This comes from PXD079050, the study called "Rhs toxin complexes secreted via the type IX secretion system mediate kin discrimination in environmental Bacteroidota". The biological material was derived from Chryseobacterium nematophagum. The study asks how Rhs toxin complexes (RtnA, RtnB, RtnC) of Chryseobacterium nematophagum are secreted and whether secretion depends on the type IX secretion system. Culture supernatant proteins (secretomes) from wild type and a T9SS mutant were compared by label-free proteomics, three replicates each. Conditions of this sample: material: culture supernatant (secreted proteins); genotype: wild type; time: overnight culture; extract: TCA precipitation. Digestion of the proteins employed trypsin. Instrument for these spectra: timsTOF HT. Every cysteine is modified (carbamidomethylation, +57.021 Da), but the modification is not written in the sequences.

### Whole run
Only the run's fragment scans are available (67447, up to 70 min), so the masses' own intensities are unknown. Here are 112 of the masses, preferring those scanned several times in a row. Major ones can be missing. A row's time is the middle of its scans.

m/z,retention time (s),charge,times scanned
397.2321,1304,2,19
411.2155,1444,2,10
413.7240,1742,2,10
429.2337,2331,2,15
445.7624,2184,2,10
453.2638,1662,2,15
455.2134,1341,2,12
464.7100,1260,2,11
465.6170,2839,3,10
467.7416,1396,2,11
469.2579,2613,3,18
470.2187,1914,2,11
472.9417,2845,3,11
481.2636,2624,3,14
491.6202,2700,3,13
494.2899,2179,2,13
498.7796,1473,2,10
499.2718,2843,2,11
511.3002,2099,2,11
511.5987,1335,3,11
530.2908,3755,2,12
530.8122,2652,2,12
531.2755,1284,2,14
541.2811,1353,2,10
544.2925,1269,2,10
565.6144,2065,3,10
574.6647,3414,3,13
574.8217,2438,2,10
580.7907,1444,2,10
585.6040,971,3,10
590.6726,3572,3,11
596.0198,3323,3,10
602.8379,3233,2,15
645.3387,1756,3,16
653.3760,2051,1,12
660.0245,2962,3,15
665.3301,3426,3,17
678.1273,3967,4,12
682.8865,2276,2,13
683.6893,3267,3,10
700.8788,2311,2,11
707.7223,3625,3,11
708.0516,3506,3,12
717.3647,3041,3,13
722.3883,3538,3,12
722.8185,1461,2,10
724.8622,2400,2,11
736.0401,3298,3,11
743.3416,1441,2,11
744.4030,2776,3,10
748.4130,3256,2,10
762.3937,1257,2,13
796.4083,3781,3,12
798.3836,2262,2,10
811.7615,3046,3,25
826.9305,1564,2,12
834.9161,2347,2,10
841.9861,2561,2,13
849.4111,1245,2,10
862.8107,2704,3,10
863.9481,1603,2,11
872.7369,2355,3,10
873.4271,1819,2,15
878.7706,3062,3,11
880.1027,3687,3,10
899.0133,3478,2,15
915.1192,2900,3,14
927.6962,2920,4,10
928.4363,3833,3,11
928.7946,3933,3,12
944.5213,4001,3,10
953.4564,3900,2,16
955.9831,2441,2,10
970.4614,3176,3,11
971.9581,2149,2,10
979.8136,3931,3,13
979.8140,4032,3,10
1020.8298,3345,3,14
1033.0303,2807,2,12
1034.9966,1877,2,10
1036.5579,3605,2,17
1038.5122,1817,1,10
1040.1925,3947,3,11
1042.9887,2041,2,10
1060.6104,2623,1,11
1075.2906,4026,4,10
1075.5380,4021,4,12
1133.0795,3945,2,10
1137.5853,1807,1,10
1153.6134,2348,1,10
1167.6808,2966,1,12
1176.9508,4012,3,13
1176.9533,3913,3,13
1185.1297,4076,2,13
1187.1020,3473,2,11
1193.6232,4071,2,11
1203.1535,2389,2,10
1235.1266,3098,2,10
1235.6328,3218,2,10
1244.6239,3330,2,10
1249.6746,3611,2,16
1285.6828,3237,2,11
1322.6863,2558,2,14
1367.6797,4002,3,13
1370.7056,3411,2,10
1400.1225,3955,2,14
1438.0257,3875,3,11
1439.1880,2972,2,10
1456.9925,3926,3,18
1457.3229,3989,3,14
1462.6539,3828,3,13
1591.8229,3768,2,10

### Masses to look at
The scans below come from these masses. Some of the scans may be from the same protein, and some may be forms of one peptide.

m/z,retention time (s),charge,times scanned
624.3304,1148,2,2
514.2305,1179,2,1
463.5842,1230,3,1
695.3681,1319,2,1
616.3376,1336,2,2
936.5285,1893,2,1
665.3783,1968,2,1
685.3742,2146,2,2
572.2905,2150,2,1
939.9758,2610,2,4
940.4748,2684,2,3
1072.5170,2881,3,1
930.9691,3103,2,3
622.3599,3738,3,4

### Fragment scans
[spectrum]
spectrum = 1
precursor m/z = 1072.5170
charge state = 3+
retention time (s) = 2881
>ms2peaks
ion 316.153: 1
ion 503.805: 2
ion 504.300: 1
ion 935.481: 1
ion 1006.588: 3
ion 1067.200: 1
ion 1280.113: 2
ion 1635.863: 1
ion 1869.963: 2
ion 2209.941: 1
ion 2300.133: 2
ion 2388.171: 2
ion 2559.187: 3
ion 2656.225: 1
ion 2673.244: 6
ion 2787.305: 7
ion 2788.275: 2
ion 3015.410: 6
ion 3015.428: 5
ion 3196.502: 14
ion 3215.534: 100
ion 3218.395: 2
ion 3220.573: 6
Ion assignments: 1006.588 is y9, 503.805 is y9++, 1635.863 is y15, 1869.963 is y17, 935.481 is y17++, 2300.133 is y21, 2559.187 is y24, 1280.113 is y24++, 2673.244 is y25, 2787.305 is y26, 3015.410 is y28, 316.153 is b3, 2209.941 is b21, 2656.225 is y25-NH3, 3215.534 is parent
Top hit: SIDLNNGDSSDDISFNEGSEIPLGSITYKK - fairly confident

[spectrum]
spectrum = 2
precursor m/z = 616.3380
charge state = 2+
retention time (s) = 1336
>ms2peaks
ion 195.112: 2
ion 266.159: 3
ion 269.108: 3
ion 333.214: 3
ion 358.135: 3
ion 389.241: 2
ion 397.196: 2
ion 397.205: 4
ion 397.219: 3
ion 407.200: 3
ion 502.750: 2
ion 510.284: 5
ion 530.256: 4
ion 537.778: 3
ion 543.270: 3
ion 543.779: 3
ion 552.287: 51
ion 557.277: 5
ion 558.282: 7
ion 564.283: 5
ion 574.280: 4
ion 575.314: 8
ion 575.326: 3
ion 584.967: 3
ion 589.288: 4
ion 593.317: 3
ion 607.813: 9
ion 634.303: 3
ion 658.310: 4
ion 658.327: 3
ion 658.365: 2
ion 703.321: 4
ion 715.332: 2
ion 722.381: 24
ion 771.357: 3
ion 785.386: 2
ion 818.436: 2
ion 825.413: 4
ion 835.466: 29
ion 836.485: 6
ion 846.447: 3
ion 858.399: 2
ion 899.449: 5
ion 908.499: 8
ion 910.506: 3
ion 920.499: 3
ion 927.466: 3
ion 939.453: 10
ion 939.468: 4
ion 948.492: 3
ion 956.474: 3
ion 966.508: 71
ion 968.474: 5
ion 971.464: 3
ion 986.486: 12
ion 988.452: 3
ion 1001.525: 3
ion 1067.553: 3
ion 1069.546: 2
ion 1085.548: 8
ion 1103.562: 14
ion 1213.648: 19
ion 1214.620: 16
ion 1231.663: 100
Ion assignments: 333.214 is y3, 575.314 is y5, 722.381 is y6, 835.466 is y7, 966.508 is y8, 1103.562 is y9, 552.287 is y9++, 266.159 is b2, 397.205 is b3, 510.284 is b4, 899.449 is b7, 986.486 is b8, 1085.548 is b9, 558.282 is y5-NH3, 818.436 is y7-NH3, 948.492 is y8-H2O, 543.779 is y9-NH3++, 968.474 is b8-H2O, 1067.553 is b9-H2O, 607.813 is parent-NH3++, 1231.663 is parent, 269.108 is internal-HM
Top hit: KHMLFQNSVK - confident

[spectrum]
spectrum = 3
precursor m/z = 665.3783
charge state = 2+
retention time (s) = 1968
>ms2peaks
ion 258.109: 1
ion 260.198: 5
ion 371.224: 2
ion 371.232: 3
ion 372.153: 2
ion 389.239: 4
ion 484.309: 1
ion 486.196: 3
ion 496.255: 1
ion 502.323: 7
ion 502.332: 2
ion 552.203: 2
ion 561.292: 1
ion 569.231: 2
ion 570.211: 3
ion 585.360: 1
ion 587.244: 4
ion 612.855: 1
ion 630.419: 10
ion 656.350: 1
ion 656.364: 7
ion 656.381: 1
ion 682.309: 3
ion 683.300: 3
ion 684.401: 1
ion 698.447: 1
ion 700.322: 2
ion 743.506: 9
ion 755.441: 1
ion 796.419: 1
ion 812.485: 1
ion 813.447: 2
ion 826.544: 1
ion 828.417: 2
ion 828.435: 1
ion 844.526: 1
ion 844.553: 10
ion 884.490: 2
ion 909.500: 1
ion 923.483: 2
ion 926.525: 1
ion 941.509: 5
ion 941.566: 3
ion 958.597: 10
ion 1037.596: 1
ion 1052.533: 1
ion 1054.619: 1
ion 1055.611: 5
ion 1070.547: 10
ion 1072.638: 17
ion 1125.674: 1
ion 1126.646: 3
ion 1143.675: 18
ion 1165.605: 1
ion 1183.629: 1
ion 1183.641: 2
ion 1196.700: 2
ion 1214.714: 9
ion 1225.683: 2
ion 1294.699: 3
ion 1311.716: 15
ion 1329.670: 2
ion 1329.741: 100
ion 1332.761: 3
Ion assignments: 260.198 is y2, 389.239 is y3, 502.323 is y4, 630.419 is y5, 743.506 is y6, 844.553 is y7, 958.597 is y8, 1072.638 is y9, 1143.675 is y10, 1214.714 is y11, 258.109 is b3, 372.153 is b4, 486.196 is b5, 587.244 is b6, 700.322 is b7, 828.417 is b8, 941.509 is b9, 1070.547 is b10, 1183.629 is b11, 371.232 is y3-H2O, 484.309 is y4-H2O, 826.544 is y7-H2O, 941.566 is y8-NH3, 1054.619 is y9-H2O, 1055.611 is y9-NH3, 1125.674 is y10-H2O, 1126.646 is y10-NH3, 1196.700 is y11-H2O, 569.231 is b6-H2O, 570.211 is b6-NH3, 682.309 is b7-H2O, 683.300 is b7-NH3, 923.483 is b9-H2O, 1052.533 is b10-H2O, 656.364 is parent-H2O++, 1329.741 is parent
Top hit: DAANNTLKIEIK - confident

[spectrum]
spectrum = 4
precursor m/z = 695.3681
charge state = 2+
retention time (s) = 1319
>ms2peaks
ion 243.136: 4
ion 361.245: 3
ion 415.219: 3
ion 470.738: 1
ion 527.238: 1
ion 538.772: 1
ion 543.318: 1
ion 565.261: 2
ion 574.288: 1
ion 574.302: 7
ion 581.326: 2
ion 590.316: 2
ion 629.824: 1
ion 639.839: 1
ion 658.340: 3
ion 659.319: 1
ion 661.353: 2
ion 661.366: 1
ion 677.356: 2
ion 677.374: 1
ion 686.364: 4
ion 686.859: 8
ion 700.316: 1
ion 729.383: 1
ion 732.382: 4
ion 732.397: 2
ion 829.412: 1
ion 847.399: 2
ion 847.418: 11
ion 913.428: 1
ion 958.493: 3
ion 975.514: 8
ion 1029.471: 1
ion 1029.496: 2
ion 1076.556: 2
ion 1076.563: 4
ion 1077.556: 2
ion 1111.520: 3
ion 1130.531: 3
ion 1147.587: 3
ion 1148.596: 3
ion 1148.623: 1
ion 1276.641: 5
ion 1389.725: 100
Ion assignments: 361.245 is y3, 590.316 is y5, 661.353 is y6, 732.382 is y7, 847.418 is y8, 975.514 is y9, 1076.556 is y10, 1147.587 is y11, 574.302 is y11++, 1276.641 is y12, 243.136 is b2, 415.219 is b4, 543.318 is b5, 658.340 is b6, 729.383 is b7, 1029.496 is b10, 1130.531 is b11, 829.412 is y8-H2O, 958.493 is y9-NH3, 629.824 is y12-H2O++, 686.364 is parent-H2O++, 686.859 is parent-NH3++, 1389.725 is parent, 1077.556 is y10 iso1, 1148.596 is y11 iso1
Top hit: LEATKDAANN(+0.98)TLK - leaning; else LEATKDAAN(+0.98)NTLK - doubtful
The fragments leave the site open.

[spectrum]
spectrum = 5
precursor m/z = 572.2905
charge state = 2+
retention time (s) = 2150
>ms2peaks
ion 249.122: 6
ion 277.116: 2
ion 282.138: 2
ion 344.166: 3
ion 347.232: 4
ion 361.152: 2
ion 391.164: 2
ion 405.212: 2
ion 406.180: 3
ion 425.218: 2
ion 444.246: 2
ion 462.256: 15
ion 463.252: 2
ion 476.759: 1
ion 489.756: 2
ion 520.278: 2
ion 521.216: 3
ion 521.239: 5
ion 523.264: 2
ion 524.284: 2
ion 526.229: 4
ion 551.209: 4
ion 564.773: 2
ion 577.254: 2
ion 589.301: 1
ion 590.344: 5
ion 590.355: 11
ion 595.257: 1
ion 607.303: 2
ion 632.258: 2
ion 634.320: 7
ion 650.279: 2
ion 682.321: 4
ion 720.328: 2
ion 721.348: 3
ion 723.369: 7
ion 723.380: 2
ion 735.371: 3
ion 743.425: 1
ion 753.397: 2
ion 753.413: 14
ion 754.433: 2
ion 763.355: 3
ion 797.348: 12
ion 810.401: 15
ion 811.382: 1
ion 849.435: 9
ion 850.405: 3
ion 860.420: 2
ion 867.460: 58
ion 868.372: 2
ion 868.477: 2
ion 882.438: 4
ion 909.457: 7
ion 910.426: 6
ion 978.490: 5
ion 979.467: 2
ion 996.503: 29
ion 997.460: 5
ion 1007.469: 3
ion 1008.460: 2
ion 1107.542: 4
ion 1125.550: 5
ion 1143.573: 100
Ion assignments: 347.232 is y3, 462.256 is y4, 590.355 is y5, 753.413 is y6, 867.460 is y7, 996.503 is y8, 277.116 is b2, 391.164 is b3, 682.321 is b5, 797.348 is b6, 910.426 is b7, 997.460 is b8, 444.246 is y4-H2O, 849.435 is y7-H2O, 978.490 is y8-H2O, 489.756 is y8-H2O++, 979.467 is b8-H2O, 249.122 is a2, 882.438 is a7, 1143.573 is parent, 520.278 is internal-YKDI, 521.239 is internal-NYKD
Top hit: FENYKDISK - confident

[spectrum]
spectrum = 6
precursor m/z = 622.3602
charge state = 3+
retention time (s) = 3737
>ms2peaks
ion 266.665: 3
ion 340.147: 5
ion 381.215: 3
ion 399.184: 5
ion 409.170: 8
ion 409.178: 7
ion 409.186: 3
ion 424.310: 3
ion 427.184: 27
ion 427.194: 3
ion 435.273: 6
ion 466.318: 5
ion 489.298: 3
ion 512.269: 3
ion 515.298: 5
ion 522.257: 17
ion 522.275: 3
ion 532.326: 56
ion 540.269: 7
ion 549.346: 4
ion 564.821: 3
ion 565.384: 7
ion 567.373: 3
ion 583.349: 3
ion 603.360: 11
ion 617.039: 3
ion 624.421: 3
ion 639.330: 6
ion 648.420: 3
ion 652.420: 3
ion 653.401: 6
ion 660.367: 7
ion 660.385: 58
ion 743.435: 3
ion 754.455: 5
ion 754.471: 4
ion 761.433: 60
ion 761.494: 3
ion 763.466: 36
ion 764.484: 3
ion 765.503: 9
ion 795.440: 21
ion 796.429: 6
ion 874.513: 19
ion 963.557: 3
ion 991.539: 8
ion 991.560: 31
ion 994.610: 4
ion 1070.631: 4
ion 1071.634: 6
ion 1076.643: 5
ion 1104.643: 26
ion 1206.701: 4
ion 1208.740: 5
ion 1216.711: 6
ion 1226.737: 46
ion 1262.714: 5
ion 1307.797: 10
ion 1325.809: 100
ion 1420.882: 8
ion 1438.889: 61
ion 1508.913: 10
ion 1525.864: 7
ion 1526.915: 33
Ion assignments: 660.367 is y11++, 991.560 is b9, 1104.643 is b10, 743.435 is b7-H2O
Top hit: GLLYVSKMVIPTMKER - tentative

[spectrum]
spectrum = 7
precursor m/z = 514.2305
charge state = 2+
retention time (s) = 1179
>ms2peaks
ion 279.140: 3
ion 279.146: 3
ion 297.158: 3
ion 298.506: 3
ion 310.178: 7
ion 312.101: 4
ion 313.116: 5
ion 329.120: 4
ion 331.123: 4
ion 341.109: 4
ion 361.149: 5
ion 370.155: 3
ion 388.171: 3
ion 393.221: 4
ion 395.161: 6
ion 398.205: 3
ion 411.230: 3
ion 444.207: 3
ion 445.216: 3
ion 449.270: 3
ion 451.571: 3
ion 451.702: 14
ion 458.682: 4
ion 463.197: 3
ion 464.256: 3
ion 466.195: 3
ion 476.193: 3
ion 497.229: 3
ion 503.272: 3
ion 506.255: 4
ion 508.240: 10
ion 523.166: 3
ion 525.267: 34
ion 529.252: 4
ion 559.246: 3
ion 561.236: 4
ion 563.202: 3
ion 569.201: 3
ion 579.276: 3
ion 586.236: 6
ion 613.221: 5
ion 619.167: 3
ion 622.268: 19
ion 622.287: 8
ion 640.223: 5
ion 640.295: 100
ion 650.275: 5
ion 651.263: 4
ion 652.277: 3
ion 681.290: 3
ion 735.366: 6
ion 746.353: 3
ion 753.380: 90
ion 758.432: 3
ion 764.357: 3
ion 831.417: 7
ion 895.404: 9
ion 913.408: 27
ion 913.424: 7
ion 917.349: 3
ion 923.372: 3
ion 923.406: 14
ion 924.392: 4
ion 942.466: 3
Ion assignments: 310.178 is y2, 411.230 is y3, 525.267 is y4, 640.295 is y5, 753.380 is y6, 913.408 is y7, 388.171 is b3, 508.240 is y4-NH3, 622.287 is y5-H2O, 735.366 is y6-H2O, 895.404 is y7-H2O, 370.155 is b3-H2O, 444.207 is internal-IDNT
Top hit: NCIDNTYK - confident

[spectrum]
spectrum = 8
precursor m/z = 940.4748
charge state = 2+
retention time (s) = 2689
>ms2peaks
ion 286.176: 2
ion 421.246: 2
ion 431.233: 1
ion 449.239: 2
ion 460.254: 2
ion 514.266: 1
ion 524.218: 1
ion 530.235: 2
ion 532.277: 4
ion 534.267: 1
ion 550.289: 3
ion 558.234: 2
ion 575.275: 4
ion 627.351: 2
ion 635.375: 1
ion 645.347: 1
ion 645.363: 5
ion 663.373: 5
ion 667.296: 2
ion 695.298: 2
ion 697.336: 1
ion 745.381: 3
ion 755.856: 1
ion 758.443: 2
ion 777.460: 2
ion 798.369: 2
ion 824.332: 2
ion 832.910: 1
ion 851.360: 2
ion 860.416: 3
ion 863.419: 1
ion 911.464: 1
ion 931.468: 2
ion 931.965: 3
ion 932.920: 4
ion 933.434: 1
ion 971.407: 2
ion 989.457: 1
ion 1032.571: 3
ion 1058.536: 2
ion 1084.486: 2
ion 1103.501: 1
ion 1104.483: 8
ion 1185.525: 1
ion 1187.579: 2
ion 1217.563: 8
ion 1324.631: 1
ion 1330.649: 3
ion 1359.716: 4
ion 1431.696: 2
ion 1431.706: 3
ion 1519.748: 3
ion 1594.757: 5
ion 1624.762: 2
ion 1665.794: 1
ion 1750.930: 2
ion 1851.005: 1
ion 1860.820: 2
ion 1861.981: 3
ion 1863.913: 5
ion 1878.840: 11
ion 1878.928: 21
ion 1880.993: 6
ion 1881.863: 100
Ion assignments: 460.254 is y6, 575.275 is y7, 745.381 is y9, 860.416 is y10, 989.457 is y11, 1104.483 is y12, 1217.563 is y13, 1330.649 is y14, 1431.696 is y15, 1594.757 is y16, 1665.794 is y17, 286.176 is b3, 449.239 is b4, 550.289 is b5, 663.373 is b6, 431.233 is b4-H2O, 532.277 is b5-H2O, 645.363 is b6-H2O, 758.443 is b7-H2O, 421.246 is a4, 635.375 is a6, 931.468 is parent-H2O++, 931.965 is parent-NH3++
Top hit: TLAYTIIDEDGIN(+0.98)GGGAAK - confident

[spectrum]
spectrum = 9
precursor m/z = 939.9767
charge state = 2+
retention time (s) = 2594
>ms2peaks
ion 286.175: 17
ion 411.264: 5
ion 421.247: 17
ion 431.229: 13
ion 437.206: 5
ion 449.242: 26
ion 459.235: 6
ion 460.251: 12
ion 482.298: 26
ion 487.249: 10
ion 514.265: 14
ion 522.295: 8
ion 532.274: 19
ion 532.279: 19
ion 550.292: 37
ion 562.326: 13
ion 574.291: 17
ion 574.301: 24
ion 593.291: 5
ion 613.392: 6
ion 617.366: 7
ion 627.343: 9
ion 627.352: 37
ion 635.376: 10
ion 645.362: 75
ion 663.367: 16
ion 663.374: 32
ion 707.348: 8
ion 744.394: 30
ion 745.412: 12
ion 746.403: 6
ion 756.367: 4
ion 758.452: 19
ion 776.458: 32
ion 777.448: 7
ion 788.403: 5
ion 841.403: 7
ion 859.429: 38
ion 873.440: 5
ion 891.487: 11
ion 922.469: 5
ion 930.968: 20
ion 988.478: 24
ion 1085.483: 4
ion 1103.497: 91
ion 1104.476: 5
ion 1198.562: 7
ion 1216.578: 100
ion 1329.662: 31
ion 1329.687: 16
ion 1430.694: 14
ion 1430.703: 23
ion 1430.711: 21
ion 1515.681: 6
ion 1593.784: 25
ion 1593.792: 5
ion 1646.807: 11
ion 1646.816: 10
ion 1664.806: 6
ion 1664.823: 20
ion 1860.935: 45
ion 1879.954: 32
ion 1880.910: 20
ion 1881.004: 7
Compared with scan 8, the neutral mass is about 1.00 Da lighter. The peaks in common include scan 8's b3, b4, b5, b6 and y6. Shifted by that mass: scan 8's y7 to 574.291, y9 to 744.394, y10 to 859.429, y11 to 988.478, y12 to 1103.497.
Ion assignments: 460.251 is y6, 574.291 is y7, 744.394 is y9, 859.429 is y10, 988.478 is y11, 1103.497 is y12, 1216.578 is y13, 1329.662 is y14, 1430.711 is y15, 1593.784 is y16, 1664.806 is y17, 286.175 is b3, 449.242 is b4, 550.292 is b5, 663.374 is b6, 776.458 is b7, 891.487 is b8, 841.403 is y10-H2O, 1085.483 is y12-H2O, 1198.562 is y13-H2O, 707.348 is y15-NH3++, 1646.807 is y17-H2O, 431.229 is b4-H2O, 532.274 is b5-H2O, 645.362 is b6-H2O, 758.452 is b7-H2O, 421.247 is a4, 522.295 is a5, 635.376 is a6, 930.968 is parent-H2O++
Top hit: TLAYTIIDEDGINGGGAAK - confident

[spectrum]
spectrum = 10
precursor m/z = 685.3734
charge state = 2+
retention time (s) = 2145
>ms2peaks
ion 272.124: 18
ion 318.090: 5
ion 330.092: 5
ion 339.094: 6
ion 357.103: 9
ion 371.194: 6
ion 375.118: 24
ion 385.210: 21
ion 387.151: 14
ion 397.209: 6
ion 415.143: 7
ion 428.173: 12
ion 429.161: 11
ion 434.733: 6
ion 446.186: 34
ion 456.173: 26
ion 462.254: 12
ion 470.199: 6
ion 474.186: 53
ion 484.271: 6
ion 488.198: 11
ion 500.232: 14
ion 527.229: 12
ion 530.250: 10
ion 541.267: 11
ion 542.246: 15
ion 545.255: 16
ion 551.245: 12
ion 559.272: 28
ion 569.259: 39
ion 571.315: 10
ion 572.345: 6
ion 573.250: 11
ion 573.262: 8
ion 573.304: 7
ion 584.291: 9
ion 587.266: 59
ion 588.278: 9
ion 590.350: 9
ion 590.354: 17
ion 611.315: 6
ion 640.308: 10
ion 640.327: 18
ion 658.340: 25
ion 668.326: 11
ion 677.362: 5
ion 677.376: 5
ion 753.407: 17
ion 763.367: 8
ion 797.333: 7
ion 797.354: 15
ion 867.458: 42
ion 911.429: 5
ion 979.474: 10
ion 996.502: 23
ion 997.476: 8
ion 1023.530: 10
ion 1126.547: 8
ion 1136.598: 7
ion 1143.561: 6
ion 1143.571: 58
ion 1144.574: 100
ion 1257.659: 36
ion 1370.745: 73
Compared with scan 5, this peptide measures about 226.17 Da heavier. Shared peaks include scan 5's y4, y5, y6, y7 and y8. Moved by the same mass: that scan's b6 to 1023.530 (b8 here), b7 to 1136.598 (b9 here).
Ion assignments: 462.254 is y4, 590.350 is y5, 753.407 is y6, 867.458 is y7, 996.502 is y8, 1143.571 is y9, 1023.530 is b8, 1136.598 is b9, 572.345 is y5-H2O, 979.474 is y8-NH3, 1126.547 is y9-NH3, 763.367 is b6-NH3
Top hit: LLFENYKDISK - confident

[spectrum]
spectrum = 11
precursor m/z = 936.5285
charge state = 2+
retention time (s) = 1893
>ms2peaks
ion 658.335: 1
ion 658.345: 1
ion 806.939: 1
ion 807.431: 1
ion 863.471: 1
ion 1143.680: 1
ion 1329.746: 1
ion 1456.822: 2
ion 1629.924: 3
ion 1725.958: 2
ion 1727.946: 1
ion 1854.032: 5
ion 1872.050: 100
Ion assignments: 1143.680 is y10, 1329.746 is y12, 1629.924 is y15, 658.345 is b6, 806.939 is b15++, 1725.958 is b16, 863.471 is b16++, 1872.050 is parent
Top hit: LEATKDAANNTLKIEIK - fairly confident

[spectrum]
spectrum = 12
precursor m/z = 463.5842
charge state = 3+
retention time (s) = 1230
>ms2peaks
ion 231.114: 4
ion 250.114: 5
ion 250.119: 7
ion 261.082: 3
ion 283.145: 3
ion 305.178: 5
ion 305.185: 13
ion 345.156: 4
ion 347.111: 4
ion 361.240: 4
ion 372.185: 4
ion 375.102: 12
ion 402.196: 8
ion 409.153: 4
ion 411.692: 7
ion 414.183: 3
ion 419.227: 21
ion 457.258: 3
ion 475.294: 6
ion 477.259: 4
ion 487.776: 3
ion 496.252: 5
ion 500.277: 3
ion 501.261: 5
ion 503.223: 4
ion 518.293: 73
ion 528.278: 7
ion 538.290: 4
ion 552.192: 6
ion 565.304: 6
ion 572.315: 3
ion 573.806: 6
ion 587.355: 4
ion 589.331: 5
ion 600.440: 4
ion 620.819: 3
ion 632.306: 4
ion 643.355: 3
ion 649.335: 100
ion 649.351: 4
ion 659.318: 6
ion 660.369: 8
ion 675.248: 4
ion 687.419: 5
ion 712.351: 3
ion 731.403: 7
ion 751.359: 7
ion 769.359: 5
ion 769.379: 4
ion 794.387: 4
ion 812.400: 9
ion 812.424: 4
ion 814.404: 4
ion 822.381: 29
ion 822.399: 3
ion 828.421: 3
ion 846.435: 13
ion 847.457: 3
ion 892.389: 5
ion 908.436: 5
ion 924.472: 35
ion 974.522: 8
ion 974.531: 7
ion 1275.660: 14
Ion assignments: 361.240 is y3, 475.294 is y4, 589.331 is y5, 660.369 is y6, 731.403 is y7, 846.435 is y8, 974.522 is y9, 487.776 is y9++, 538.290 is y10++, 573.806 is y11++, 1275.660 is y12, 572.315 is y5-NH3, 828.421 is y8-H2O, 565.304 is y11-NH3++, 712.351 is b7-NH3
Top hit: LEATKDAANNTLK - confident
Probable second peptide in the scan: NYMVNSAK, charge 2, m/z 463.72; its peaks: 305.185 is y3, 409.153 is b3, 419.227 is y4, 518.293 is y5, 649.335 is y6, 812.400 is y7

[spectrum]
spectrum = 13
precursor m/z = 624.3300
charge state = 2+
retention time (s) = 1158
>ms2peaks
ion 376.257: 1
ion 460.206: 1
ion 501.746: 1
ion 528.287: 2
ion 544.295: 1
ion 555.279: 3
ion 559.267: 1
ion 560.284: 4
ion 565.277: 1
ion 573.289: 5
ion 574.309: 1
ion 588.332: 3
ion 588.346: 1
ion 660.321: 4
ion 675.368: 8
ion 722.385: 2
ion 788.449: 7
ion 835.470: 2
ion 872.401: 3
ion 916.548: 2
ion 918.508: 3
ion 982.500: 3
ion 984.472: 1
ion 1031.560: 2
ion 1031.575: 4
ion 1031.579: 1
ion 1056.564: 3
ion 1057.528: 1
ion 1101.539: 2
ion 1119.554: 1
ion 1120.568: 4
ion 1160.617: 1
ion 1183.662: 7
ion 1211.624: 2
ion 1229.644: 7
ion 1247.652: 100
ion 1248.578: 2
Compared with scan 2, this peptide measures about 15.98 Da heavier. The peaks in common include scan 2's y6 and y7. Moved by the same mass, divided by the ion's charge: scan 2's b9 to 1101.539, y8 to 982.500, y9 to 1119.554, y9++ to 560.284.
Ion assignments: 722.385 is y6, 835.470 is y7, 982.500 is y8, 1119.554 is y9, 560.284 is y9++, 501.746 is b8++, 1101.539 is b9, 918.508 is y8-CH4SO, 528.287 is y9-CH4SO++, 984.472 is b8-H2O, 1247.652 is parent
Top hit: KHM(+15.99)LFQNSVK - fairly confident

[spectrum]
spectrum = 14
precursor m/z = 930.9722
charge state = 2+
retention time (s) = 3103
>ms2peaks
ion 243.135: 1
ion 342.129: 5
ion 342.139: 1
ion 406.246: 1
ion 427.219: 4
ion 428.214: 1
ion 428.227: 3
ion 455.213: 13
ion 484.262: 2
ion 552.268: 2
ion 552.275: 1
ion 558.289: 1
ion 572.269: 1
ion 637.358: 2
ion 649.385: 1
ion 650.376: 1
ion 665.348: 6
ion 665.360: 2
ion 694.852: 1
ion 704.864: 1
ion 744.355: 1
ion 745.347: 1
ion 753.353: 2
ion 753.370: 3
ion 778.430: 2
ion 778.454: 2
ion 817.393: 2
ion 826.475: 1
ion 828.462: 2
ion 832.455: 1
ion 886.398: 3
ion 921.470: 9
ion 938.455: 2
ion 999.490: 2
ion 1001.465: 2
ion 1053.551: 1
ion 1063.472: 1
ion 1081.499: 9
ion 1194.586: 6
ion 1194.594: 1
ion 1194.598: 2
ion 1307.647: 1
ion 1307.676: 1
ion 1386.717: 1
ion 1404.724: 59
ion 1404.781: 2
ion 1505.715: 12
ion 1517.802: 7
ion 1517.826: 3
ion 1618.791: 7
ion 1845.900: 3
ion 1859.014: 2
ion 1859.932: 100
Ion assignments: 558.289 is y4, 1505.715 is y12, 753.353 is y12++, 1618.791 is y13, 243.135 is b2, 817.393 is b7, 744.355 is y12-H2O++
Top hit: IELPYNSNLMQFTYK - fairly confident

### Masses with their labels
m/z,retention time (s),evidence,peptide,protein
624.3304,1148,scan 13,KHM(+15.99)LFQNSVK,Streptolysin O (A0A3M7LEK3)
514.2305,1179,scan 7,NCIDNTYK,Streptolysin O (A0A3M7LEK3)
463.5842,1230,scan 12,LEATKDAANNTLK,Streptolysin O (A0A3M7LEK3)
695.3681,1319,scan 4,LEATKDAANN(+0.98)TLK (site uncertain),Streptolysin O (A0A3M7LEK3)
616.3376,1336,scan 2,KHMLFQNSVK,Streptolysin O (A0A3M7LEK3)
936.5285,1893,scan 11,LEATKDAANNTLKIEIK,Streptolysin O (A0A3M7LEK3)
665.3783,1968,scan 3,DAANNTLKIEIK,Streptolysin O (A0A3M7LEK3)
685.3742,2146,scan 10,LLFENYKDISK,Streptolysin O (A0A3M7LEK3)
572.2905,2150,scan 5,FENYKDISK,Streptolysin O (A0A3M7LEK3)
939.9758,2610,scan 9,TLAYTIIDEDGINGGGAAK,Streptolysin O (A0A3M7LEK3)
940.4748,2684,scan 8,TLAYTIIDEDGIN(+0.98)GGGAAK,Streptolysin O (A0A3M7LEK3)
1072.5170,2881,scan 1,SIDLNNGDSSDDISFNEGSEIPLGSITYKK,Streptolysin O (A0A3M7LEK3)
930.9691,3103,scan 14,IELPYNSNLMQFTYK,Streptolysin O (A0A3M7LEK3)
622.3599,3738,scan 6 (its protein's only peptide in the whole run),GLLYVSKMVIPTMKER (uncertain),"SDR family NAD(P)-dependent oxidoreductase (A0A3M7TDF1), if the peptide is right (rests on one peptide)"

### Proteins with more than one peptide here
- Scans 1, 2, 3, 4, 5, 7, 8, 9, 10, 11, 12, 13 and 14: 10 peptides of Streptolysin O (D1632_04100, A0A3M7LEK3). These scans cover residues 386-393, 427-441 and 447-532 of its 534 residues.